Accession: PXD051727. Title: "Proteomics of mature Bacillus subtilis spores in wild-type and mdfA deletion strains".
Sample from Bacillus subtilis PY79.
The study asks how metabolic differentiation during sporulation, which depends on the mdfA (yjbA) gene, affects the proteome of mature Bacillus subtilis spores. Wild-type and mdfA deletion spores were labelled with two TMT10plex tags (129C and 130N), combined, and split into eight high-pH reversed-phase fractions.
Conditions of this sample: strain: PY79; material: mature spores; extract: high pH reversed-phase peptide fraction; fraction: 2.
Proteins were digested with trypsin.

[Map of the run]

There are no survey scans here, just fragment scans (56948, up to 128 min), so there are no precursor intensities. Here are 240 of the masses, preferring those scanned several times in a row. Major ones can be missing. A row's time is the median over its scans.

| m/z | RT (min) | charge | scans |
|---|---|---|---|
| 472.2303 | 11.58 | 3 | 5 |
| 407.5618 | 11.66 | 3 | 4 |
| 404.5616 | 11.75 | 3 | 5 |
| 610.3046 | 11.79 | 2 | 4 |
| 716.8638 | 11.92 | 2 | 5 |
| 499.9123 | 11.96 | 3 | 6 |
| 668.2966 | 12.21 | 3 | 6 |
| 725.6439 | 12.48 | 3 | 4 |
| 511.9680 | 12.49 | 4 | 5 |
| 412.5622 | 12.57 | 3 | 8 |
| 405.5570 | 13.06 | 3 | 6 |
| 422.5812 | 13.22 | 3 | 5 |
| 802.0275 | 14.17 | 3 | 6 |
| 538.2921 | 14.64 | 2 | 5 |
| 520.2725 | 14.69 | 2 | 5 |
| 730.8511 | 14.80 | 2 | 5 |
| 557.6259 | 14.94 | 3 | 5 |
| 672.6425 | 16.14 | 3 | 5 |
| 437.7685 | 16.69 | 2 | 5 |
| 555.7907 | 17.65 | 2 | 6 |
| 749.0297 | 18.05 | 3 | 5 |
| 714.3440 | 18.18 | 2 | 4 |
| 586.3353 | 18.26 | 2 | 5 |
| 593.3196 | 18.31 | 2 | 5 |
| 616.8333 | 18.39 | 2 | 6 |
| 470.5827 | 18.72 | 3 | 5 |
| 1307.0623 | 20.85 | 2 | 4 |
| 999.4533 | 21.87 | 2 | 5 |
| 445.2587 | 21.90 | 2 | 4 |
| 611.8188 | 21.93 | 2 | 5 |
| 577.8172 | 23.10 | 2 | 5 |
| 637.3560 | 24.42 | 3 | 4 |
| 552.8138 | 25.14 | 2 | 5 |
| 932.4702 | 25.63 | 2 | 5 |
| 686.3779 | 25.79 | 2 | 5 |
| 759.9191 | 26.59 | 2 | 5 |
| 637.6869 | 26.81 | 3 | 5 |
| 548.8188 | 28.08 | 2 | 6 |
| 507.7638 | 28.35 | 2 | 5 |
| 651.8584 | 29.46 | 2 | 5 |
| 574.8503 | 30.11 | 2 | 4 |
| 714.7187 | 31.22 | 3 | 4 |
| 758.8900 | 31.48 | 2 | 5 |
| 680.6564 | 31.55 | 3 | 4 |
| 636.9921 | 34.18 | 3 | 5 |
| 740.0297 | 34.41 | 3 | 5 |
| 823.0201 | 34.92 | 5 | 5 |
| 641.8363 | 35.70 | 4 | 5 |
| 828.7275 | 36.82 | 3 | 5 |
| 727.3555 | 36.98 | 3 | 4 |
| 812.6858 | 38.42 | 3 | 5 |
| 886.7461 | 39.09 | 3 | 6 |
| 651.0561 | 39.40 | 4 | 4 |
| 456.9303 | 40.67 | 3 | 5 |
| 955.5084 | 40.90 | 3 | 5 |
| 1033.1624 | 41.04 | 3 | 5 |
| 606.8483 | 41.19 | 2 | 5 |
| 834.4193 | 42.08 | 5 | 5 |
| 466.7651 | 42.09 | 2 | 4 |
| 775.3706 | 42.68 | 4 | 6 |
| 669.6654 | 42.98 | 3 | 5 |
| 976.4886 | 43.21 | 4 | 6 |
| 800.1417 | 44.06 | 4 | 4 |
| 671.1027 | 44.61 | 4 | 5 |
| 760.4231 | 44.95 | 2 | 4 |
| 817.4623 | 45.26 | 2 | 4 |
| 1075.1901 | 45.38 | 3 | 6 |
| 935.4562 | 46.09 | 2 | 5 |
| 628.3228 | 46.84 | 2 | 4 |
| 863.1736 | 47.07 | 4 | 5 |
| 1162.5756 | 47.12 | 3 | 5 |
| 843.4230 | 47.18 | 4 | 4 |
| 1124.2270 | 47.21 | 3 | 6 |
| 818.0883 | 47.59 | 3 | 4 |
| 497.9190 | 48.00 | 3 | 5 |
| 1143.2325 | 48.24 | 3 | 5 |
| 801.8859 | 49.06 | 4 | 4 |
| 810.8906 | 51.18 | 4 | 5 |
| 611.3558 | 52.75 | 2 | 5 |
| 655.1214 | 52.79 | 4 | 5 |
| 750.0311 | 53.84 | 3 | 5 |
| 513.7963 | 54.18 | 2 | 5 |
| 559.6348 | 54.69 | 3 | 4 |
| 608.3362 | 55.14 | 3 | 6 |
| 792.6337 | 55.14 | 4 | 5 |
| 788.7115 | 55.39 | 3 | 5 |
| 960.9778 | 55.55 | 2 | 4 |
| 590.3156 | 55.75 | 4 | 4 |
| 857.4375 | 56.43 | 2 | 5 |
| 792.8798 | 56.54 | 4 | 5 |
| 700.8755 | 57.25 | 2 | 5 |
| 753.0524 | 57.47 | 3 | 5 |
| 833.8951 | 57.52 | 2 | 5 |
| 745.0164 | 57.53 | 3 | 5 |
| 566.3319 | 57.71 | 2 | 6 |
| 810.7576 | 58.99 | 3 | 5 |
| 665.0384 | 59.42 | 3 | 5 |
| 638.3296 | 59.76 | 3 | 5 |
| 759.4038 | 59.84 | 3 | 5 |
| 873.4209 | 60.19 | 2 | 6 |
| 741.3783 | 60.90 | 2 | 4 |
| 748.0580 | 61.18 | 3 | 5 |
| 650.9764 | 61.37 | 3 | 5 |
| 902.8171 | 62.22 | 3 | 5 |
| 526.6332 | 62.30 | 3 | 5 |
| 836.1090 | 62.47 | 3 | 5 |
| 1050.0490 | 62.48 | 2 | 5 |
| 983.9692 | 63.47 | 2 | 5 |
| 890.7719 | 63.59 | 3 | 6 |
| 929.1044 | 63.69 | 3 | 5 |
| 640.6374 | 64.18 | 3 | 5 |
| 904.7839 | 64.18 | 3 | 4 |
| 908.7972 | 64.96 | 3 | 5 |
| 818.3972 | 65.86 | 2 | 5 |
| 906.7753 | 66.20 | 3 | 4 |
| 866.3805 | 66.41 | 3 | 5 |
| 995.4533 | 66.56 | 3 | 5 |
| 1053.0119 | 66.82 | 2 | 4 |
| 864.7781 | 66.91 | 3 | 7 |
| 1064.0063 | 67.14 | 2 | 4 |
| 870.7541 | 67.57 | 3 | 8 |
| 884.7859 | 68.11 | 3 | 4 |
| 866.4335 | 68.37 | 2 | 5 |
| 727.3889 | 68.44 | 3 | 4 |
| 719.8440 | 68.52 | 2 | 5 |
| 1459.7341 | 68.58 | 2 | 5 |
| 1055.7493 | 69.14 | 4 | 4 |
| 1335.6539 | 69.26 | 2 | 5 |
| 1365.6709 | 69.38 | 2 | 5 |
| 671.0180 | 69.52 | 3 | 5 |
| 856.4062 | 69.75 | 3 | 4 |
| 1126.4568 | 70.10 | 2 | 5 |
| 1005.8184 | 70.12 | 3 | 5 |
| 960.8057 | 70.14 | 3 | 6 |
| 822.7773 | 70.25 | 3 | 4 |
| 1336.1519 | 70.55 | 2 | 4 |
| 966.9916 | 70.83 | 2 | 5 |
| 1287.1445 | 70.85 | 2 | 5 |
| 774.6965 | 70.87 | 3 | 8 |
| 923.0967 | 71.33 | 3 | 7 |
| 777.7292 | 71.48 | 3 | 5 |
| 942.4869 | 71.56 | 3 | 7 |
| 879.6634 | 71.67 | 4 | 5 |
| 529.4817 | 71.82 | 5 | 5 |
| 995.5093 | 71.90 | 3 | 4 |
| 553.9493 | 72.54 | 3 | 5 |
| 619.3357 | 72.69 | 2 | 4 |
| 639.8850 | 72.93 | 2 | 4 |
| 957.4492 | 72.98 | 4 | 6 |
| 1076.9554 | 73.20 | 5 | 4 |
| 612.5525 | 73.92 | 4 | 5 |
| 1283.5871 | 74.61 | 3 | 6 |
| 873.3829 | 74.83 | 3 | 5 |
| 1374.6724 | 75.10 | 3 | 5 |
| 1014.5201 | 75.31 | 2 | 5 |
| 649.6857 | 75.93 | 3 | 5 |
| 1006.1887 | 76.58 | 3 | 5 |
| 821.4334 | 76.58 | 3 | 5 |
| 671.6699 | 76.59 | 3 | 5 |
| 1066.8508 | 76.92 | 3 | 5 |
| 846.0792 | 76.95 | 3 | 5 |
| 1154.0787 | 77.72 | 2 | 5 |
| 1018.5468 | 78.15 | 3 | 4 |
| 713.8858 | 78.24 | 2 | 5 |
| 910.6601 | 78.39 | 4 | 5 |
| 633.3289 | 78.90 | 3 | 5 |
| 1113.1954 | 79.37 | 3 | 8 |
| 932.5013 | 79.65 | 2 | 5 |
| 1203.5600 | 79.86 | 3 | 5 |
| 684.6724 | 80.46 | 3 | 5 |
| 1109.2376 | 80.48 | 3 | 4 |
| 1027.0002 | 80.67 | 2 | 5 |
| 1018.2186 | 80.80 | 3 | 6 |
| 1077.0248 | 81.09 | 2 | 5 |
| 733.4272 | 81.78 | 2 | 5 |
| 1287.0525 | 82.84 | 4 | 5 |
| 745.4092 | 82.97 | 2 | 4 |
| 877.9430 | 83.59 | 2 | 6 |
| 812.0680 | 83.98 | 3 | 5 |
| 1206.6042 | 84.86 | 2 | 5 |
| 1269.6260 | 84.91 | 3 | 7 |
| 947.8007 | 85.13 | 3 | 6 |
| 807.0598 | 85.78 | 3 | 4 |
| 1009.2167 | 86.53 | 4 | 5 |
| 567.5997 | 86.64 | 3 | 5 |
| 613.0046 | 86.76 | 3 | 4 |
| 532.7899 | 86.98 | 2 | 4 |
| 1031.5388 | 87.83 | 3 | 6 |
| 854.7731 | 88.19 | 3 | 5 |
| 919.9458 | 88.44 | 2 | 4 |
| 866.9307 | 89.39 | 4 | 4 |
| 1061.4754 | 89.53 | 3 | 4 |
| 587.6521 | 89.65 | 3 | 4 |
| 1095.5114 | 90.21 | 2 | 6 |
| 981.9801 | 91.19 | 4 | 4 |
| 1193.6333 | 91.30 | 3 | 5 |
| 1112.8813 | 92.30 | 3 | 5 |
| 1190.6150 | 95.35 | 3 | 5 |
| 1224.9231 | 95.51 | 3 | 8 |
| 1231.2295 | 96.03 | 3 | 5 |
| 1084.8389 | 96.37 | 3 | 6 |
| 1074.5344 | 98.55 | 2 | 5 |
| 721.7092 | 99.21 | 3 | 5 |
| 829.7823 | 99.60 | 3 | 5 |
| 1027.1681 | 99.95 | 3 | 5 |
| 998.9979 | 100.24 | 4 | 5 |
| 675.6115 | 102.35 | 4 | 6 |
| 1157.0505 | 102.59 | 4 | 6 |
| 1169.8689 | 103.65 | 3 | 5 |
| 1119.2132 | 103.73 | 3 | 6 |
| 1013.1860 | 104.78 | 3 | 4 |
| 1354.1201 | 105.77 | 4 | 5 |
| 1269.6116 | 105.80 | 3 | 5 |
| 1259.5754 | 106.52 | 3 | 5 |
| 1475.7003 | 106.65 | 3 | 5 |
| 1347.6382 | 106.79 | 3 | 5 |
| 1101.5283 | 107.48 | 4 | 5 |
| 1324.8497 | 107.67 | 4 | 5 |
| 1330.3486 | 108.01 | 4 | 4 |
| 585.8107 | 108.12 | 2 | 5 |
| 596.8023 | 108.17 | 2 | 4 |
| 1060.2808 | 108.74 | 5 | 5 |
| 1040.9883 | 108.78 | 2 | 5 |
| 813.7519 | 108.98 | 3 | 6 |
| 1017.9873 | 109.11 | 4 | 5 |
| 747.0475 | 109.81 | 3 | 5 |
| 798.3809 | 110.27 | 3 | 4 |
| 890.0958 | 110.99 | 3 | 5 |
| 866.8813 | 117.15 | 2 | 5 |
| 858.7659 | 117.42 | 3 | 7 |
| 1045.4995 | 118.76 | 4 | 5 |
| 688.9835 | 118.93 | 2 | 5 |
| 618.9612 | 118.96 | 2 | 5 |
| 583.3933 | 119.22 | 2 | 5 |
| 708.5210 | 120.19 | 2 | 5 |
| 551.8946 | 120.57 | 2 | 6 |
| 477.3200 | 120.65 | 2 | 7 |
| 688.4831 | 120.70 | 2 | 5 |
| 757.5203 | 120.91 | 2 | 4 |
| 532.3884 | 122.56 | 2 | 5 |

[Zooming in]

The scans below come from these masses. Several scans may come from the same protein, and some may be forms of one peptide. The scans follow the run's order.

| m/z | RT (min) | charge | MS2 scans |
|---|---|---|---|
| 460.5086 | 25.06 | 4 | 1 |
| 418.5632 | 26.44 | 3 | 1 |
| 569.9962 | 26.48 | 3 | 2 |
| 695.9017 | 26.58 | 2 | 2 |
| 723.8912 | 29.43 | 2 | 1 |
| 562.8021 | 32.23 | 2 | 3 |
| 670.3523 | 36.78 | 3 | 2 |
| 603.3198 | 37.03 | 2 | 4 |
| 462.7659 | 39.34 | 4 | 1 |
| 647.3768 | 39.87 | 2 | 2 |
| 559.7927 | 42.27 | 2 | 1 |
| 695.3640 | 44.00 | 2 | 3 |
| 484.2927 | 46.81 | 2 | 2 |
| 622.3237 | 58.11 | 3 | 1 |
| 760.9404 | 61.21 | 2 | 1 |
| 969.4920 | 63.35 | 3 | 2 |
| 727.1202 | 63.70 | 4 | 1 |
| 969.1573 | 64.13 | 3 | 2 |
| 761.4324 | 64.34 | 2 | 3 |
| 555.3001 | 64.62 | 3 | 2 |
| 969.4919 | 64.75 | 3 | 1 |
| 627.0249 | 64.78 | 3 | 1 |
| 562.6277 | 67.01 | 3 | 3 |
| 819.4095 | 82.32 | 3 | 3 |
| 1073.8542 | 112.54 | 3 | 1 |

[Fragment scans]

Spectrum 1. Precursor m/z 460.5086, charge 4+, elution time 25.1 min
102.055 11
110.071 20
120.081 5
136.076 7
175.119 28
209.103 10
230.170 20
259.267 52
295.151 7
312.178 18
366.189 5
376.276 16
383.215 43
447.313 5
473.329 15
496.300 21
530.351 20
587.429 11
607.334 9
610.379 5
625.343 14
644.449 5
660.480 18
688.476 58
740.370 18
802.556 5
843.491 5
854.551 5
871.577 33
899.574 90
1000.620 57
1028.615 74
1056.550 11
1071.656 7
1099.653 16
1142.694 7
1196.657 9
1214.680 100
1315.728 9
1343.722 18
Peak annotations: y1 +R 175.119, y2 +H 312.178, y3 +A 383.215, y4 +I 496.300, y5 +E 625.343, y6 +D 740.370, b1 +(tmt)-K(tmt) 587.429, b2 +T 688.476, b4 +PN 899.574, b5 +E 1028.615, b6 +A 1099.653, b7 +D 1214.680, b8 +E 1343.722, y2-NH3 295.151, y3-NH3 366.189, y5-H2O 607.334, a2 660.480, a4 871.577, a5 1000.620, a6 1071.656, a8 1315.728, internal-AH 209.103, imm E 102.055, imm H 110.071, whole tag 230.170
Call: (tmt)-K(tmt)TPNEADEIAHR
Confidence: secure, 99%
From: DEAD-box ATP-dependent RNA helicase CshB (cshB, P54475)

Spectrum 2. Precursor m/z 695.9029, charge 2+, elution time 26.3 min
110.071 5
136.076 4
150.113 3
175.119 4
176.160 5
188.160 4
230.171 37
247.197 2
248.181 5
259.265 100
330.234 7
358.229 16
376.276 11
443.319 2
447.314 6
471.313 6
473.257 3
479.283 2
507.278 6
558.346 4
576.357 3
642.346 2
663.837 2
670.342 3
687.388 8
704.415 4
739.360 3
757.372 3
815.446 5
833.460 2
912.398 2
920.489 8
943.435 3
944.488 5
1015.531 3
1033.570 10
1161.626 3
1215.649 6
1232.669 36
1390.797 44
Peak annotations: y1 +K(tmt) 376.276, y2 +A 447.314, y3 +E 576.357, y4 +Q 704.415, y5 +E 833.460, y6 +S 920.489, y7 +I 1033.570, b1 +(tmt)-Q 358.229, b2 +I 471.313, b3 +S 558.346, b4 +E 687.388, b5 +Q 815.446, b6 +E 944.488, b7 +A 1015.531, a1 330.234, a2 443.319, parent 1390.797, whole tag 230.171
Call: (tmt)-QISEQEAK(tmt)
Confidence: secure, 99%
From: Sporulation protein YpeB (ypeB, P38490)

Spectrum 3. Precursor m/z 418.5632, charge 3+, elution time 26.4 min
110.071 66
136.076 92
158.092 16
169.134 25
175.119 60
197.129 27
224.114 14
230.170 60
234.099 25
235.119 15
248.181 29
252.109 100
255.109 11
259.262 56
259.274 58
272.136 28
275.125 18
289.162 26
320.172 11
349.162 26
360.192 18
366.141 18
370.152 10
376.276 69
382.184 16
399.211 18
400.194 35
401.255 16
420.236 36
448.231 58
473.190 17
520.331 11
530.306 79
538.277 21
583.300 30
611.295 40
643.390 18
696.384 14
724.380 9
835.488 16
Peak annotations: y1 +R 175.119, y2 +N 289.162, y4 +IQ 530.306, y5 +L 643.390, b3 +GGH 252.109, b4 +P 349.162, b5 +V 448.231, b6 +Y 611.295, b7 +L 724.380, y1-NH3 158.092, y2-NH3 272.136, y3-H2O 399.211, y3-NH3 400.194, b3-H2O 234.099, a3 224.114, a5 420.236, a6 583.300, a7 696.384, internal-PV-CO 169.134, internal-PV 197.129, internal-HP 235.119, internal-PVY 360.192, imm H 110.071, imm Y 136.076
Call: GGHPVYLIQNR
Confidence: secure, 99%
From: Sporulation protein YpeB (ypeB, P38490)

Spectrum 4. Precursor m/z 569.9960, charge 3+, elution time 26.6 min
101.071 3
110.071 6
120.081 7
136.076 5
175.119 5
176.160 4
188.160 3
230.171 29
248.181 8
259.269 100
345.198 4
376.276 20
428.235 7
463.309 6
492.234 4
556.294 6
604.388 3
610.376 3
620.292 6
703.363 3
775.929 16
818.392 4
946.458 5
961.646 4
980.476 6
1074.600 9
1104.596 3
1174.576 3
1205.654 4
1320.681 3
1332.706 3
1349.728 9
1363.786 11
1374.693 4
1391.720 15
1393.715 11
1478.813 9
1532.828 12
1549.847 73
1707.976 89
Peak annotations: y1 +K(tmt) 376.276, y3 +VE 604.388, y4 +K(tmt) 961.646, y6 2+ +EE 610.376, y8 +GS 1363.786, b1 +(tmt)-D 345.198, b6 1104.596, b8 +VE 1332.706, parent 1707.976, whole tag 230.171
Call: (tmt)-DGSEEK(tmt)VEK(tmt)
Confidence: probable, 90%
From: Sporulation protein YpeB (ypeB, P38490)

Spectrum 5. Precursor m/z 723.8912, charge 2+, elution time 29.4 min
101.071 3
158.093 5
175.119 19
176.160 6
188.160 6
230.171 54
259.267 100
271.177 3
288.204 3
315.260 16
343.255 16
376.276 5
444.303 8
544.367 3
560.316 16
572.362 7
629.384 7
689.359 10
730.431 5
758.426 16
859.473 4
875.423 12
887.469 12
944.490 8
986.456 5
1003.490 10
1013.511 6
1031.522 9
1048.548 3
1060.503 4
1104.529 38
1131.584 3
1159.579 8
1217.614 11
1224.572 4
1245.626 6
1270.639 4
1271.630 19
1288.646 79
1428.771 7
Peak annotations: y1 +R 175.119, y2 +I 288.204, y5 +GSQ 560.316, y6 +E 689.359, y8 +GE 875.423, y9 +Q 1003.490, y10 +T 1104.529, b1 +(tmt)-I 343.255, b2 +T 444.303, b3 +Q 572.362, b4 +G 629.384, b5 +E 758.426, b6 +E 887.469, b7 +G 944.490, b8 +S 1031.522, b9 +Q 1159.579, y1-NH3 158.093, y2-NH3 271.177, y9-NH3 986.456, b8-H2O 1013.511, a1 315.260, a3 544.367, a5 730.431, a6 859.473, a9 1131.584, imm Q 101.071, whole tag 230.171
Call: (tmt)-ITQGEEGSQIR
Confidence: secure, 99%
From: DEAD-box ATP-dependent RNA helicase CshB (cshB, P54475)

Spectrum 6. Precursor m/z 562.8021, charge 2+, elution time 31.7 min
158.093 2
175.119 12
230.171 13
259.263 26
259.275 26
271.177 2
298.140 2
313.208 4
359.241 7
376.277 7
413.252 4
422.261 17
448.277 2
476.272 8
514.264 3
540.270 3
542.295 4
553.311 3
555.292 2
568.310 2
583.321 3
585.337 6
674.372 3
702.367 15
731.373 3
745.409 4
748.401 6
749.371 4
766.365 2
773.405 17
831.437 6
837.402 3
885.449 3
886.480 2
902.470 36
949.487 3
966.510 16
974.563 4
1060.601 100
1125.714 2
Peak annotations: y1 +R 175.119, y3 +AI 359.241, y5 +PE 585.337, y6 +Y 748.401, b2 +(tmt)-M(ox)Y 540.270, b4 +PE 766.365, b5 +A 837.402, y1-NH3 158.093, y2-NH3 271.177, y5-NH3 568.310, y6-NH3 731.373, b2-CH4SO 476.272, b4-CH4SO 702.367, b5-CH4SO 773.405, whole tag 230.171
Call: (tmt)-M(ox)YPEAIR
Confidence: probable, 90%
From: Sporulation protein YpeB (ypeB, P38490)

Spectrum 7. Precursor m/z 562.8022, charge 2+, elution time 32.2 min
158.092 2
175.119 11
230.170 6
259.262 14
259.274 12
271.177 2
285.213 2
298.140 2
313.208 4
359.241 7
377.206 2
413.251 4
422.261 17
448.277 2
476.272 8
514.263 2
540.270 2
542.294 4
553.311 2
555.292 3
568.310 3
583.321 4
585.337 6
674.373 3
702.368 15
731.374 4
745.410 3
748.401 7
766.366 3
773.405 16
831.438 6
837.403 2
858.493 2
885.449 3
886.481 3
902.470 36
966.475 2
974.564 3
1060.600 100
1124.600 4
Same precursor as scan 6. The peaks in common include that scan's b2, b4, b5, y1, y3, y5 and y6.
Peak annotations: y1 +R 175.119, y3 +AI 359.241, y5 +PE 585.337, y6 +Y 748.401, b1 +(tmt)-M(ox) 377.206, b2 +Y 540.270, b4 +PE 766.366, b5 +A 837.403, y1-NH3 158.092, y2-NH3 271.177, y5-NH3 568.310, y6-NH3 731.374, b2-CH4SO 476.272, b4-CH4SO 702.368, b5-CH4SO 773.405, parent 1124.600, whole tag 230.170
Call: (tmt)-M(ox)YPEAIR
Confidence: secure, 99%
From: Sporulation protein YpeB (ypeB, P38490)

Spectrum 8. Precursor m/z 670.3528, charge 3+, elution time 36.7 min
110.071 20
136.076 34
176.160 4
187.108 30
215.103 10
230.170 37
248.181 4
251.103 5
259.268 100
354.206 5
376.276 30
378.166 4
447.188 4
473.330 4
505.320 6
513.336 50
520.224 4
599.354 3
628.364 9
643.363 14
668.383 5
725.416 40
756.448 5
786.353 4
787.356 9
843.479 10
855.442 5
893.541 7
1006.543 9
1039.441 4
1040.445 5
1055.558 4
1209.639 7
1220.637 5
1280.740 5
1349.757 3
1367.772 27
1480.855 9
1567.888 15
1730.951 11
Peak annotations: y1 +K(tmt) 376.276, y2 +H 513.336, y3 +D 628.364, y4 +P 725.416, y6 2+ +K(tmt)D 599.354, b2 +DV 215.103, b3 +Y 378.166, y4-H2O 2+ 354.206, y7-CH4SO 1280.740, y8-CH4SO 1367.772, y9-CH4SO 1480.855, y10-CH4SO 1567.888, y11-CH4SO 1730.951, b4-H2O 447.188, b9-CH4SO 1220.637, a2 187.108, internal-YS 251.103, imm H 110.071, imm Y 136.076, whole tag 230.170
Call: DVYSISM(ox)K(tmt)DPDHK(tmt)
Confidence: secure, 99%
From: Sporulation protein YpeB (ypeB, P38490)

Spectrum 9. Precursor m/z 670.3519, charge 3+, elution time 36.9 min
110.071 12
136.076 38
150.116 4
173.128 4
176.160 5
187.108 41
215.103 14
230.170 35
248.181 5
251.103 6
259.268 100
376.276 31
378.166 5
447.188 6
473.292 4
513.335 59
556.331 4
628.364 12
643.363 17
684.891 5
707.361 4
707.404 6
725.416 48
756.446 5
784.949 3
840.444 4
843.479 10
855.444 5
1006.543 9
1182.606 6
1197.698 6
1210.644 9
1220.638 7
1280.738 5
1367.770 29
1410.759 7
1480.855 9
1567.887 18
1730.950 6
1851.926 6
Same precursor as scan 8 and at about the same time. Recurring here: that scan's b2, b3, y1, y2, y3 and y4.
Peak annotations: y1 +K(tmt) 376.276, y2 +H 513.335, y3 +D 628.364, y4 +P 725.416, y5 +D 840.444, y6 +K(tmt) 1197.698, b2 +DV 215.103, b3 +Y 378.166, y4-H2O 707.404, y7-CH4SO 1280.738, y8-CH4SO 1367.770, y9-CH4SO 1480.855, y10-CH4SO 1567.887, y11-CH4SO 1730.950, b4-H2O 447.188, b9-CH4SO 1220.638, a2 187.108, internal-YS 251.103, internal-K(tmt)D 473.292, internal-SM(ox)K(tmt)D 707.361, imm H 110.071, imm Y 136.076, whole tag 230.170
Call: DVYSISM(ox)K(tmt)DPDHK(tmt)
Confidence: secure, 99%
From: Sporulation protein YpeB (ypeB, P38490)

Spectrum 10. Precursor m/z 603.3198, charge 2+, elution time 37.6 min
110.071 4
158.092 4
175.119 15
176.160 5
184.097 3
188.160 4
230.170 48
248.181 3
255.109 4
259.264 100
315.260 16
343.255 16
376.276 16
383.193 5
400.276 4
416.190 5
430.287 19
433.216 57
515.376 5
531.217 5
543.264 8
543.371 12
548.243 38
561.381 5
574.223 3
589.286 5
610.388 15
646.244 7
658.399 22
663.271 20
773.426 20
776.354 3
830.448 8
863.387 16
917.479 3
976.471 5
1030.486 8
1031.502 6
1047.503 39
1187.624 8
Peak annotations: y1 +R 175.119, y4 +GSN 433.216, y5 +D 548.243, y6 +N(deam) 663.271, y7 +L 776.354, y8 +S 863.387, b1 +(tmt)-I 343.255, b2 +S 430.287, b3 +L 543.371, b4 +N(deam) 658.399, b5 +D 773.426, b6 +G 830.448, b7 +S 917.479, y1-NH3 158.092, y4-NH3 416.190, y5-NH3 531.217, y6-NH3 646.244, a1 315.260, a3 515.376, whole tag 230.170
Call: (tmt)-ISLN(deam)DGSNR
Confidence: secure, 99%
From: Sporulation protein YpeB (ypeB, P38490)

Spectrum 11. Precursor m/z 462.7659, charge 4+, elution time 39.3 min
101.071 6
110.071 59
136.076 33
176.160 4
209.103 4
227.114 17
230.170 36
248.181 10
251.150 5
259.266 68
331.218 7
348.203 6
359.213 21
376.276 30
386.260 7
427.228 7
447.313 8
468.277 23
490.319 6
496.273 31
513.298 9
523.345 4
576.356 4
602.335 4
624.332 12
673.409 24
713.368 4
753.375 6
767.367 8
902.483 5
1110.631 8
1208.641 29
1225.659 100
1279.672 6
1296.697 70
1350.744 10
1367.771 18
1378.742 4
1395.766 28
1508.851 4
Peak annotations: y2 +HA 227.114, b1 +(tmt)-E 359.213, b2 +H 496.273, b3 +Q 624.332, b4 +E 753.375, b5 +K(tmt) 1110.631, b6 +D 1225.659, b7 +A 1296.697, b8 +V 1395.766, b9 +L 1508.851, y2-H2O 209.103, b6-NH3 1208.641, b7-NH3 1279.672, b8-NH3 1378.742, a1 331.218, a2 468.277, a8 1367.771, internal-LH 251.150, internal-EK(tmt)D 602.335, imm Q 101.071, imm H 110.071, whole tag 230.170
Call: (tmt)-EHQEK(tmt)DAVLLHA
Confidence: secure, 99%
From: Sporulation protein YpeB (ypeB, P38490)

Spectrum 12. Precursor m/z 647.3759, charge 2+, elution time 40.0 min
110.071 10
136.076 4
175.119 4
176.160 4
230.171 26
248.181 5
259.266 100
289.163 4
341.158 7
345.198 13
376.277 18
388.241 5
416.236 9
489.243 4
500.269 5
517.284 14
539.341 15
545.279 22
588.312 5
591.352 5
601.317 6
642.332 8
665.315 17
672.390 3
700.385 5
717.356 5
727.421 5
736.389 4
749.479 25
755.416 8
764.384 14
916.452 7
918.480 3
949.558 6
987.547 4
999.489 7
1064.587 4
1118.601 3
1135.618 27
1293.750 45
Peak annotations: y1 +K(tmt) 376.277, y2 +Y 539.341, y4 +PI 749.479, y6 +AE 949.558, b1 +(tmt)-N(deam) 345.198, b2 +A 416.236, b3 +E 545.279, b4 +P 642.332, b5 +I 755.416, b6 +Y 918.480, a2 388.241, a3 517.284, a5 727.421, parent 1293.750, imm Y 136.076, whole tag 230.171
Call: (tmt)-N(deam)AEPIYK(tmt)
Confidence: secure, 99%
From: Sporulation protein YpeB (ypeB, P38490)

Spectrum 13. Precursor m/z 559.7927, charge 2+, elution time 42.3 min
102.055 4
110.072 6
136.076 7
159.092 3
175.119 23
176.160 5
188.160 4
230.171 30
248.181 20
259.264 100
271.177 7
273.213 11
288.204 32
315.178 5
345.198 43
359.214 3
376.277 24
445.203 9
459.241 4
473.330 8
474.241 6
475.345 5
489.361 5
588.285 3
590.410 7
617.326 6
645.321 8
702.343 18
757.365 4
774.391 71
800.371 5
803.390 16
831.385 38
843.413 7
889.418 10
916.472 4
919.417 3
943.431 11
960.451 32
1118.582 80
Peak annotations: y1 +R 175.119, y2 +I 288.204, y6 774.391, b1 +(tmt)-D 345.198, b3 +YH 645.321, b5 +DA 831.385, y2-NH3 271.177, y6-NH3 757.365, a3 617.326, a5 803.390, parent 1118.582, imm H 110.072, imm Y 136.076, whole tag 230.171
Call: (tmt)-DYHDAIR
Confidence: uncertain, 40%
From: Cytochrome c-type biogenesis protein CcdA (ccdA, P45706), if the peptide is right

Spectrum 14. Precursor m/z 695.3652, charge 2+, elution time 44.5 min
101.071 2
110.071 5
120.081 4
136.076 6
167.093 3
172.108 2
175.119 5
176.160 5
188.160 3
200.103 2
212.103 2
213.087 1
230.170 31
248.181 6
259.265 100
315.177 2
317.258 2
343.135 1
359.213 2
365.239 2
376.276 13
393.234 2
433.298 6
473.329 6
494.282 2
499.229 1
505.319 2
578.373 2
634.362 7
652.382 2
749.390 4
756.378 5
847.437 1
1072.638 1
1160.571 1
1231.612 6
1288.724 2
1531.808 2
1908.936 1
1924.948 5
Peak annotations: y1 +K(tmt) 376.276, y2 +E 505.319, y3 +F 652.382, b1 +(tmt)-Y 393.234, a1 365.239, a2 494.282, imm F 120.081, imm Y 136.076, whole tag 230.170
Call: (tmt)-YESEFEK(tmt)
Confidence: favoured, 65%
From: Uncharacterized protein (P5658_04015, A0AC61YY63), if the peptide is right

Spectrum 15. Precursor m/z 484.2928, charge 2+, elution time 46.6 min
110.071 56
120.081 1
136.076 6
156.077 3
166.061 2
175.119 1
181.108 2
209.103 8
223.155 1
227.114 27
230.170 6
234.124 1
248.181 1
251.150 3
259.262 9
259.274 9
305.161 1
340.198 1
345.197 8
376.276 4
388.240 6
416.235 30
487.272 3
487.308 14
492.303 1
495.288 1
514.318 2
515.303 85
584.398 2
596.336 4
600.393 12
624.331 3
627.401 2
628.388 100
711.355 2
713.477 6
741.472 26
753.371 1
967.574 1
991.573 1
Relative to scan 11, this peptide measures about 880.46 Da lighter. Recurring here: that scan's y2. Shifted by that mass: that scan's b6 to 345.197 (b1 here), b7 to 416.235 (b2 here), b8 to 515.303 (b3 here), b9 to 628.388 (b4 here).
Peak annotations: y2 +HA 227.114, y3 +L 340.198, b1 +(tmt)-D 345.197, b2 +A 416.235, b3 +V 515.303, b4 +L 628.388, b5 +L 741.472, y2-H2O 209.103, a2 388.240, a3 487.308, a4 600.393, a5 713.477, parent 967.574, internal-LH-CO 223.155, internal-LH 251.150, imm H 110.071, whole tag 230.170
Call: (tmt)-DAVLLHA
Confidence: probable, 95%
From: Sporulation protein YpeB (ypeB, P38490)

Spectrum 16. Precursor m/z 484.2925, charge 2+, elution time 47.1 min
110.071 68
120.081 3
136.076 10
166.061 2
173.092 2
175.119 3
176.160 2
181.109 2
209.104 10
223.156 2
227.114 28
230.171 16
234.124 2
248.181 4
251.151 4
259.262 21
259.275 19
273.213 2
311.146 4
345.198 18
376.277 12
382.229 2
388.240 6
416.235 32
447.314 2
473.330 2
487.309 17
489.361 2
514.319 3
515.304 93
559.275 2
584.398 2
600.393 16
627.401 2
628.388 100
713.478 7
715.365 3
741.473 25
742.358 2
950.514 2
The same precursor as scan 15. Shared peaks include that scan's b1, b2, b3, b4, b5 and y2.
Peak annotations: y2 +HA 227.114, b1 +(tmt)-D 345.198, b2 +A 416.235, b3 +V 515.304, b4 +L 628.388, b5 +L 741.473, y2-H2O 209.104, a2 388.240, a3 487.309, a4 600.393, a5 713.478, internal-LH-CO 223.156, internal-LH 251.151, imm H 110.071, whole tag 230.171
Call: (tmt)-DAVLLHA
Confidence: probable, 90%
From: Sporulation protein YpeB (ypeB, P38490)

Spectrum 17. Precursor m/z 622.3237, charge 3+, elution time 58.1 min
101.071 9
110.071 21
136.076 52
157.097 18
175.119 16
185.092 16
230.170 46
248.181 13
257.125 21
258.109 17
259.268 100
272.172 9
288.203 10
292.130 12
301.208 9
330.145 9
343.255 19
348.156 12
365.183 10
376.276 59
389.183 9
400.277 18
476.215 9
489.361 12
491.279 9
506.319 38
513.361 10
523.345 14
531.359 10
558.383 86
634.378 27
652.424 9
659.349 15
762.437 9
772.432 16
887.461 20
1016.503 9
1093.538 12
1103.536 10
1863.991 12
Peak annotations: y1 +R 175.119, y2 +L 288.203, y5 +QNE 659.349, y6 +I 772.432, y7 +D 887.461, y8 +E 1016.503, y9 +S 1103.536, b1 +(tmt)-L 343.255, b2 +Y 506.319, b3 +Q 634.378, b4 +Q 762.437, b7 +SED 1093.538, imm Q 101.071, imm Y 136.076, whole tag 230.170
Call: (tmt)-LYQQSEDIQNELR
Confidence: secure, 99%
From: Sporulation protein YpeB (ypeB, P38490)

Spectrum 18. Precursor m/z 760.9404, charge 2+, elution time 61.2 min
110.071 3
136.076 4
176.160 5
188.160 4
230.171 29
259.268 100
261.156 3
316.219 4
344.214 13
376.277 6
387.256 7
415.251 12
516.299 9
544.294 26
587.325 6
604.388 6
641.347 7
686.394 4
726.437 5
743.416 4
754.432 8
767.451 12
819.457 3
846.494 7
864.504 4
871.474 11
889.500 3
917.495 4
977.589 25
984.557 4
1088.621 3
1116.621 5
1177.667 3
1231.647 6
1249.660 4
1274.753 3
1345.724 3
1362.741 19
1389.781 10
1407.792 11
Peak annotations: y3 +K(tmt)DL 604.388, y4 +Y 767.451, y6 +PI 977.589, y8 +AE 1177.667, b1 +(tmt)-N 344.214, b2 +A 415.251, b3 +E 544.294, b4 +P 641.347, b5 +I 754.432, b6 +Y 917.495, b7 +K(tmt) 1274.753, b8 +D 1389.781, y7-H2O 1088.621, b8-H2O 2+ 686.394, a1 316.219, a2 387.256, a3 516.299, a5 726.437, a6 889.500, internal-PIYK(tmt)D 846.494, imm Y 136.076, whole tag 230.171
Call: (tmt)-NAEPIYK(tmt)DL
Confidence: secure, 99%
From: Sporulation protein YpeB (ypeB, P38490)

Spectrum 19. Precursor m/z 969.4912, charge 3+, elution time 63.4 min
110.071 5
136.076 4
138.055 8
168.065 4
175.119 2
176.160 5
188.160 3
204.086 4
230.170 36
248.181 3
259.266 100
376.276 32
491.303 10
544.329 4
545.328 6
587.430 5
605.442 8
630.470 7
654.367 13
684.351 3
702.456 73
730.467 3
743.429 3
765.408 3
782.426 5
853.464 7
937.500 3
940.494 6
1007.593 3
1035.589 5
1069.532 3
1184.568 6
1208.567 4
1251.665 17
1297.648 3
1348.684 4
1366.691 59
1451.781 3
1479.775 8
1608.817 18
Peak annotations: y1 +K(tmt) 376.276, y2 +D 491.303, y3 +Y 654.367, y4 +Q 782.426, y5 +A 853.464, y6 +S 940.494, y7 +E 1069.532, y8 +D 1184.568, y9 +I 1297.648, b1 +(tmt)-K(tmt) 587.430, b2 +N(deam) 702.456, b5 +GFE 1035.589, b7 +TD 1251.665, b8 +D 1366.691, b9 +L 1479.775, b10 +E 1608.817, b8-H2O 1348.684, a5 1007.593, a9 1451.781, imm Y 136.076, whole tag 230.170
Call: (tmt)-K(tmt)N(deam)GFETDDLEIDESAQYDK(tmt) via the M+1 peak
Confidence: probable, 90%
From: Sporulation protein YpeB (ypeB, P38490)

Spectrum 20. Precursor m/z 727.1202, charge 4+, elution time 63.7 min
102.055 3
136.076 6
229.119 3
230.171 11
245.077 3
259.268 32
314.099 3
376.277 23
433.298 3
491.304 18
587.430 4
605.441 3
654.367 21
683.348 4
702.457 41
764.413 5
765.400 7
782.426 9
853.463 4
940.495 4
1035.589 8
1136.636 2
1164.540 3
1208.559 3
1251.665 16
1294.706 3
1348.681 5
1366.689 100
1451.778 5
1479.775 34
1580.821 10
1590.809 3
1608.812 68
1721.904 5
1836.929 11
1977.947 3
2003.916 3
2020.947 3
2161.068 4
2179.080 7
Peak annotations: y1 +K(tmt) 376.277, y2 +D 491.304, y3 +Y 654.367, y4 +Q 782.426, y5 +A 853.463, y6 +S 940.495, b1 +(tmt)-K(tmt) 587.430, b2 +N(deam) 702.457, b5 +GFE 1035.589, b6 +T 1136.636, b7 +D 1251.665, b8 +D 1366.689, b9 +L 1479.775, b10 +E 1608.812, b11 +I 1721.904, b12 +D 1836.929, y4-H2O 764.413, y4-NH3 765.400, b8-H2O 1348.681, b10-H2O 1590.809, a9 1451.778, a10 1580.821, internal-DL 229.119, internal-DE 245.077, imm E 102.055, imm Y 136.076, whole tag 230.171
Call: (tmt)-K(tmt)N(deam)GFETDDLEIDESAQYDK(tmt)
Confidence: secure, 98%
From: Sporulation protein YpeB (ypeB, P38490)

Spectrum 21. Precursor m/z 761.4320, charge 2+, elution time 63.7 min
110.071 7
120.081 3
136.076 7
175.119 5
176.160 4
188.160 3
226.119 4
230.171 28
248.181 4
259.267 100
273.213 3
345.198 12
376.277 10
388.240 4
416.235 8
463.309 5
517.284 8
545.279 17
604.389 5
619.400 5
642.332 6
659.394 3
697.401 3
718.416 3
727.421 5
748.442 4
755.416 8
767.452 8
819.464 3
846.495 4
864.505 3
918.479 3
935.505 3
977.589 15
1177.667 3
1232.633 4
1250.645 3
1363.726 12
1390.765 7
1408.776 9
Relative to scan 18, the neutral mass is about 0.98 Da heavier. The peaks in common include scan 18's y3, y4, y6 and y8. Moved by the same mass: scan 18's b1 to 345.198, b2 to 416.235, b3 to 545.279, b4 to 642.332, b5 to 755.416.
Peak annotations: y3 +K(tmt)DL 604.389, y4 +Y 767.452, y6 +PI 977.589, y8 +AE 1177.667, b1 +(tmt)-N(deam) 345.198, b2 +A 416.235, b3 +E 545.279, b4 +P 642.332, b5 +I 755.416, b6 +Y 918.479, b8 +K(tmt)D 1390.765, a2 388.240, a3 517.284, a5 727.421, internal-PIYK(tmt)D 846.495, imm Y 136.076, whole tag 230.171
Call: (tmt)-N(deam)AEPIYK(tmt)DL
Confidence: secure, 99%
From: Sporulation protein YpeB (ypeB, P38490)

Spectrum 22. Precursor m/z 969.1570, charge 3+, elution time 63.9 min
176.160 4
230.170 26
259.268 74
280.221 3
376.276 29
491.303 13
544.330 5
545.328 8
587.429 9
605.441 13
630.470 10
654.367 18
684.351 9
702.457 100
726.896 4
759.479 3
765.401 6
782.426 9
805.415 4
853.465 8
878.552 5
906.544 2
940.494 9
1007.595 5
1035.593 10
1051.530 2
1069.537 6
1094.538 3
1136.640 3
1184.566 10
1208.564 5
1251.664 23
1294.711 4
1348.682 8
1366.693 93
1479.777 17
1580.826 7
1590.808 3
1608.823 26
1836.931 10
Same neutral mass as scan 20, at another charge and at about the same time. The peaks in common include that scan's b10, b12, y1, y2, y3, y4, y5 and y6.
Peak annotations: y1 +K(tmt) 376.276, y2 +D 491.303, y3 +Y 654.367, y4 +Q 782.426, y5 +A 853.465, y6 +S 940.494, y7 +E 1069.537, y8 +D 1184.566, b1 +(tmt)-K(tmt) 587.429, b2 +N(deam) 702.457, b3 +G 759.479, b4 +F 906.544, b5 +E 1035.593, b6 +T 1136.640, b7 +D 1251.664, b8 +D 1366.693, b9 +L 1479.777, b10 +E 1608.823, b12 +ID 1836.931, y4-NH3 765.401, y7-H2O 1051.530, b8-H2O 1348.682, b10-H2O 1590.808, a4 878.552, a5 1007.595, a10 1580.826, whole tag 230.170
Call: (tmt)-K(tmt)N(deam)GFETDDLEIDESAQYDK(tmt)
Confidence: secure, 99%
From: Sporulation protein YpeB (ypeB, P38490)

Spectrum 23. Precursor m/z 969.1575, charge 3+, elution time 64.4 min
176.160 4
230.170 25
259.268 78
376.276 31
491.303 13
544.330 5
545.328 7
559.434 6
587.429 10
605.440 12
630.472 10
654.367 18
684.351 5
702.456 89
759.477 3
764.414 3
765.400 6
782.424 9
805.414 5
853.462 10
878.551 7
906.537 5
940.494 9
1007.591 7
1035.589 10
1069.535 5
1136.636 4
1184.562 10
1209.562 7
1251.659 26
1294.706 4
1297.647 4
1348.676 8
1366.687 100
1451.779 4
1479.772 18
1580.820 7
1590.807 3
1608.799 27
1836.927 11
The same neutral mass as scan 20, at another charge. Recurring here: that scan's b9, b12, y1, y2, y3, y4, y5 and y6.
Peak annotations: y1 +K(tmt) 376.276, y2 +D 491.303, y3 +Y 654.367, y4 +Q 782.424, y5 +A 853.462, y6 +S 940.494, y7 +E 1069.535, y8 +D 1184.562, y9 +I 1297.647, b1 +(tmt)-K(tmt) 587.429, b2 +N(deam) 702.456, b3 +G 759.477, b4 +F 906.537, b5 +E 1035.589, b6 +T 1136.636, b7 +D 1251.659, b8 +D 1366.687, b9 +L 1479.772, b12 +EID 1836.927, y4-H2O 764.414, y4-NH3 765.400, b8-H2O 1348.676, b10-H2O 1590.807, a1 559.434, a4 878.551, a5 1007.591, a9 1451.779, whole tag 230.170
Call: (tmt)-K(tmt)N(deam)GFETDDLEIDESAQYDK(tmt)
Confidence: secure, 99%
From: Sporulation protein YpeB (ypeB, P38490)

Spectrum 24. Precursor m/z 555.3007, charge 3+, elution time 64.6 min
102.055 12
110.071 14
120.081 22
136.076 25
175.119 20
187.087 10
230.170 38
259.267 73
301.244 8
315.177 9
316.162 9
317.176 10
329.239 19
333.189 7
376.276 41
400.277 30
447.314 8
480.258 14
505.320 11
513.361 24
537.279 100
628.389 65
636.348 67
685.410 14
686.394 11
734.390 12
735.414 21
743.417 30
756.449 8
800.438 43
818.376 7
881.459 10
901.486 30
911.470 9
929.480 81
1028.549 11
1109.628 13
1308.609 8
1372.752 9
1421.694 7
Peak annotations: y1 +R 175.119, y3 +SA 333.189, y4 +F 480.258, y5 +G 537.279, y6 +V 636.348, y7 +V 735.414, b1 +(tmt)-V 329.239, b2 +A 400.277, b3 +L 513.361, b4 +D 628.389, b5 +D 743.417, b6 +G 800.438, b7 +E 929.480, b8 +V 1028.549, y3-H2O 315.177, y3-NH3 316.162, b7-H2O 911.470, a1 301.244, a7 901.486, imm E 102.055, imm F 120.081, whole tag 230.170
Call: (tmt)-VALDDGEVVGFSAR
Confidence: secure, 99%
From: Sporulation protein YpeB (ypeB, P38490)

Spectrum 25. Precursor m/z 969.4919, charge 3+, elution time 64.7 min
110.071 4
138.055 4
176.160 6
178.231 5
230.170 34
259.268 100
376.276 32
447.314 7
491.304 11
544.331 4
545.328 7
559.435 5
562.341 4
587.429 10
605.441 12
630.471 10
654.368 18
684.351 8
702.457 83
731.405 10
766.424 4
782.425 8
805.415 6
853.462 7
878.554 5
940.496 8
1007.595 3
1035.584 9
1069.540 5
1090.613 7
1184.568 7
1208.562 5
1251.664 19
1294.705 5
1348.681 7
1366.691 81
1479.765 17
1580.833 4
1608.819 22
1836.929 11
Peak annotations: y1 +K(tmt) 376.276, y2 +D 491.304, y3 +Y 654.368, y4 +Q 782.425, y5 +A 853.462, y6 +S 940.496, y7 +E 1069.540, y8 +D 1184.568, b1 +(tmt)-K(tmt) 587.429, b2 +N(deam) 702.457, b5 +GFE 1035.584, b7 +TD 1251.664, b8 +D 1366.691, b9 +L 1479.765, b10 +E 1608.819, b12 +ID 1836.929, b8-H2O 1348.681, a1 559.435, a5 1007.595, a10 1580.833, whole tag 230.170
Call: (tmt)-K(tmt)N(deam)GFETDDLEIDESAQYDK(tmt) via the M+1 peak
Confidence: probable, 90%
From: Sporulation protein YpeB (ypeB, P38490)

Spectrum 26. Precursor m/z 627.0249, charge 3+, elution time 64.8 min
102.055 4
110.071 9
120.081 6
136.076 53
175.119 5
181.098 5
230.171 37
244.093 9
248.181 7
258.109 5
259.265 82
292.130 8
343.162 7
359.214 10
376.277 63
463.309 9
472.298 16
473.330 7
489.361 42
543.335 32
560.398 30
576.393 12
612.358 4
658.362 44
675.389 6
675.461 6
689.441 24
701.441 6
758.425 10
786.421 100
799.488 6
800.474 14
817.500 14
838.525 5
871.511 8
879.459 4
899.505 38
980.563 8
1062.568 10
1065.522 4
Peak annotations: y1 +K(tmt) 376.277, y2 +L 489.361, y3 +A 560.398, y4 +E 689.441, y5 +Q 817.500, y6 +Y 980.563, b1 +(tmt)-E 359.214, b2 +L 472.298, b3 +A 543.335, b4 +N(deam) 658.362, b5 +Q 786.421, b6 +I 899.505, b7 +Y 1062.568, y5-H2O 799.488, y5-NH3 800.474, a5 758.425, a6 871.511, internal-N(deam)Q 244.093, internal-QE 258.109, internal-YQ 292.130, imm E 102.055, imm Y 136.076, whole tag 230.171
Call: (tmt)-ELAN(deam)QIYQEALK(tmt)
Confidence: secure, 99%
From: DEAD-box ATP-dependent RNA helicase CshB (cshB, P54475)

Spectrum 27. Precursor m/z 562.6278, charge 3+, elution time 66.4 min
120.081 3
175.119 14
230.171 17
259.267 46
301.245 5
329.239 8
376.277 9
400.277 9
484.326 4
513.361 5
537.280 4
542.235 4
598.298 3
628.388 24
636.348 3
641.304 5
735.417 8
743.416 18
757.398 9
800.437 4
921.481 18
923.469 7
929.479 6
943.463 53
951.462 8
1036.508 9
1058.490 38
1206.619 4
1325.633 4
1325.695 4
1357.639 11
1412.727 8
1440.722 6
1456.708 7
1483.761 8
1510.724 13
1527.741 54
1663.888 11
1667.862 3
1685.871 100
Compared with scan 24, this peptide measures about 21.98 Da heavier. Recurring here: scan 24's b3, b4, b5, b6, y1, y5, y6 and y7. Moved by the same mass: that scan's b7 to 951.462.
Peak annotations: y1 +R 175.119, y5 537.280, y6 +V 636.348, y7 +V 735.417, y9 +GE(na) 943.463, y10 +D 1058.490, y13 +ALD 1357.639, b1 +(tmt)-V 329.239, b2 +A 400.277, b3 +L 513.361, b4 +D 628.388, b5 +D 743.416, b6 +G 800.437, b7 +E(na) 951.462, b10 +VVG 1206.619, b12 +FS 1440.722, a1 301.245, a7 923.469, a12 1412.727, parent 1685.871, imm F 120.081, whole tag 230.171
Call: (tmt)-VALDDGEVVGFSAR with a sodium ion in place of a proton (+21.982 Da) (unlocalised)
Confidence: probable, 90%
From: Sporulation protein YpeB (ypeB, P38490)

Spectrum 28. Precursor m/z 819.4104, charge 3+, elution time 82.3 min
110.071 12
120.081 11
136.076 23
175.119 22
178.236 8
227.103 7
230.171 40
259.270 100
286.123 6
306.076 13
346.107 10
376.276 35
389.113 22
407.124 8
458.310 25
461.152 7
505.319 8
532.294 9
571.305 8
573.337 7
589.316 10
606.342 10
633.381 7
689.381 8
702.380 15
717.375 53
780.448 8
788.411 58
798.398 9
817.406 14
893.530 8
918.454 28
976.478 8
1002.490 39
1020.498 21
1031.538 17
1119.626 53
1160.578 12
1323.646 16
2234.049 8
Peak annotations: y1 +R 175.119, y4 +ALV 458.310, y5 +D 573.337, y6 +E 702.380, y7 +D 817.406, y8 +T 918.454, y9 +L 1031.538, y10 +E 1160.578, y11 +Y 1323.646, b4 532.294, b5 +G 589.316, b6 +Q 717.375, b7 +A 788.411, b9 +MT 1020.498, b5-H2O 571.305, b9-H2O 1002.490, a6 689.381, internal-TDED 461.152, imm Y 136.076, whole tag 230.171
Call: (tmt)-AGSSGQAMTIYELTDEDALVR
Confidence: secure, 99%
From: DEAD-box ATP-dependent RNA helicase CshB (cshB, P54475)

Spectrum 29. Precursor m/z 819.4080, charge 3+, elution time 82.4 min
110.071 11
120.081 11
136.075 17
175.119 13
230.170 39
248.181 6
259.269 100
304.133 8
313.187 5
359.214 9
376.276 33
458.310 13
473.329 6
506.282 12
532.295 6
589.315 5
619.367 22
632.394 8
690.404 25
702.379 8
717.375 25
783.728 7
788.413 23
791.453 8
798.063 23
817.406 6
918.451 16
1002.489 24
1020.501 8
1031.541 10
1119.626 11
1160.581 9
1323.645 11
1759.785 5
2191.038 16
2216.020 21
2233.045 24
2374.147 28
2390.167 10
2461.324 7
Same precursor as scan 28 and at about the same time. Shared peaks include scan 28's y1, y4, y6, y7, y8, y9, y10 and y11.
Peak annotations: y1 +R 175.119, y4 +ALV 458.310, y6 +ED 702.379, y7 +D 817.406, y8 +T 918.451, y9 +L 1031.541, y10 +E 1160.581, y11 +Y 1323.645, b4 532.295, b5 +G 589.315, b6 +Q 717.375, b7 +A 788.413, b9 +MT 1020.501, b9-H2O 1002.489, internal-AMT 304.133, imm Y 136.075, whole tag 230.170
Call: (tmt)-AGSSGQAMTIYELTDEDALVR
Confidence: secure, 99%
From: DEAD-box ATP-dependent RNA helicase CshB (cshB, P54475)

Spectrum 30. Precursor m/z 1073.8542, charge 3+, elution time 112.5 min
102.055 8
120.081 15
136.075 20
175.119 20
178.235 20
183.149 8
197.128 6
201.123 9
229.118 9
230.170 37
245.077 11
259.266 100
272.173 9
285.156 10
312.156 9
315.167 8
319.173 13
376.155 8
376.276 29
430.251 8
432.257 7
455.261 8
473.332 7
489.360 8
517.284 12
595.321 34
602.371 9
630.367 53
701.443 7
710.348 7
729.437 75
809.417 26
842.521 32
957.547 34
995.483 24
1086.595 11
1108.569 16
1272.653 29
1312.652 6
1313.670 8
Peak annotations: y1 +R 175.119, y3 +GS 319.173, y4 +I 432.257, y5 +Y 595.321, y6 +D 710.348, y7 +V 809.417, y9 +AD 995.483, y10 +L 1108.569, y12 +GF 1312.652, b2 +(tmt)-AE 430.251, b3 +S 517.284, b4 +L 630.367, b5 +V 729.437, b6 +I 842.521, b7 +D 957.547, b8 +E 1086.595, b10 +AD 1272.653, a4 602.371, a5 701.443, internal-SL 201.123, internal-ID 229.118, internal-DE 245.077, internal-DLM(ox) 376.155, imm E 102.055, imm F 120.081, imm Y 136.075, whole tag 230.170
Call: (tmt)-AESLVIDEADLM(ox)LDM(ox)GFLADVDYIGSR
Confidence: probable, 90%
From: DEAD-box ATP-dependent RNA helicase CshB (cshB, P54475)

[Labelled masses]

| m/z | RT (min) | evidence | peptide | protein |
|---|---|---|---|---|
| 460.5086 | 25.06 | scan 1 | (tmt)-K(tmt)TPNEADEIAHR | cshB |
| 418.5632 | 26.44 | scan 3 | GGHPVYLIQNR | ypeB |
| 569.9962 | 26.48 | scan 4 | (tmt)-DGSEEK(tmt)VEK(tmt) | ypeB |
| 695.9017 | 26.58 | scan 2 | (tmt)-QISEQEAK(tmt) | ypeB |
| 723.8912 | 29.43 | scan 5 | (tmt)-ITQGEEGSQIR | cshB |
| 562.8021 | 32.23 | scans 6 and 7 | (tmt)-M(ox)YPEAIR | ypeB |
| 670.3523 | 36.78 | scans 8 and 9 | DVYSISM(ox)K(tmt)DPDHK(tmt) | ypeB |
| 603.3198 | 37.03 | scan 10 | (tmt)-ISLN(deam)DGSNR | ypeB |
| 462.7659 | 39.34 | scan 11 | (tmt)-EHQEK(tmt)DAVLLHA | ypeB |
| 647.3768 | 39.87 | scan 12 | (tmt)-N(deam)AEPIYK(tmt) | ypeB |
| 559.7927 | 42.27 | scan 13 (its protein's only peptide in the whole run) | (tmt)-DYHDAIR (only a guess) | ccdA, if the peptide is right (rests on one peptide) |
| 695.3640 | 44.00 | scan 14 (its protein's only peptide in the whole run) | (tmt)-YESEFEK(tmt) (uncertain) | Uncharacterized protein (A0AC61YY63), if the peptide is right (rests on one peptide) |
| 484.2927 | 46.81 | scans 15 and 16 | (tmt)-DAVLLHA | ypeB |
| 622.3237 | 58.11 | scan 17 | (tmt)-LYQQSEDIQNELR | ypeB |
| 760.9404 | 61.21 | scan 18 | (tmt)-NAEPIYK(tmt)DL | ypeB |
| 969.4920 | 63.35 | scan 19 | (tmt)-K(tmt)N(deam)GFETDDLEIDESAQYDK(tmt) via the M+1 peak | ypeB |
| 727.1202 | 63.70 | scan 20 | (tmt)-K(tmt)N(deam)GFETDDLEIDESAQYDK(tmt) | ypeB |
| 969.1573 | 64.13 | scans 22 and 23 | (tmt)-K(tmt)N(deam)GFETDDLEIDESAQYDK(tmt) | ypeB |
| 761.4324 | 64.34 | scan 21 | (tmt)-N(deam)AEPIYK(tmt)DL | ypeB |
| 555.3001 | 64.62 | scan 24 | (tmt)-VALDDGEVVGFSAR | ypeB |
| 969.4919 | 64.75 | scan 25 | (tmt)-K(tmt)N(deam)GFETDDLEIDESAQYDK(tmt) via the M+1 peak | ypeB |
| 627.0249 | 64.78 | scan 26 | (tmt)-ELAN(deam)QIYQEALK(tmt) | cshB |
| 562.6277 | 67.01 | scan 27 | (tmt)-VALDDGEVVGFSAR with a sodium ion in place of a proton (+21.982 Da) (unlocalised) | ypeB |
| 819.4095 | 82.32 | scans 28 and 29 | (tmt)-AGSSGQAMTIYELTDEDALVR | cshB |
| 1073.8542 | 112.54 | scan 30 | (tmt)-AESLVIDEADLM(ox)LDM(ox)GFLADVDYIGSR | cshB |

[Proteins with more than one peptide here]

- Scans 1, 5, 26, 28, 29 and 30: 5 peptides of DEAD-box ATP-dependent RNA helicase CshB (cshB, P54475). These scans cover residues 83-105, 150-176, 339-359 and 391-402 of its 438 residues.
- Scans 2, 3, 4, 6, 7, 8, 9, 10, 11, 12, 15, 16, 17, 18, 19, 20, 21, 22, 23, 24, 25 and 27: 13 peptides of Sporulation protein YpeB (ypeB, P38490). These scans cover residues 24-35, 135-147, 219-226, 252-264, 275-285, 292-300, 307-325, 340-346, 349-362, 431-439 and 442-450 of its 450 residues.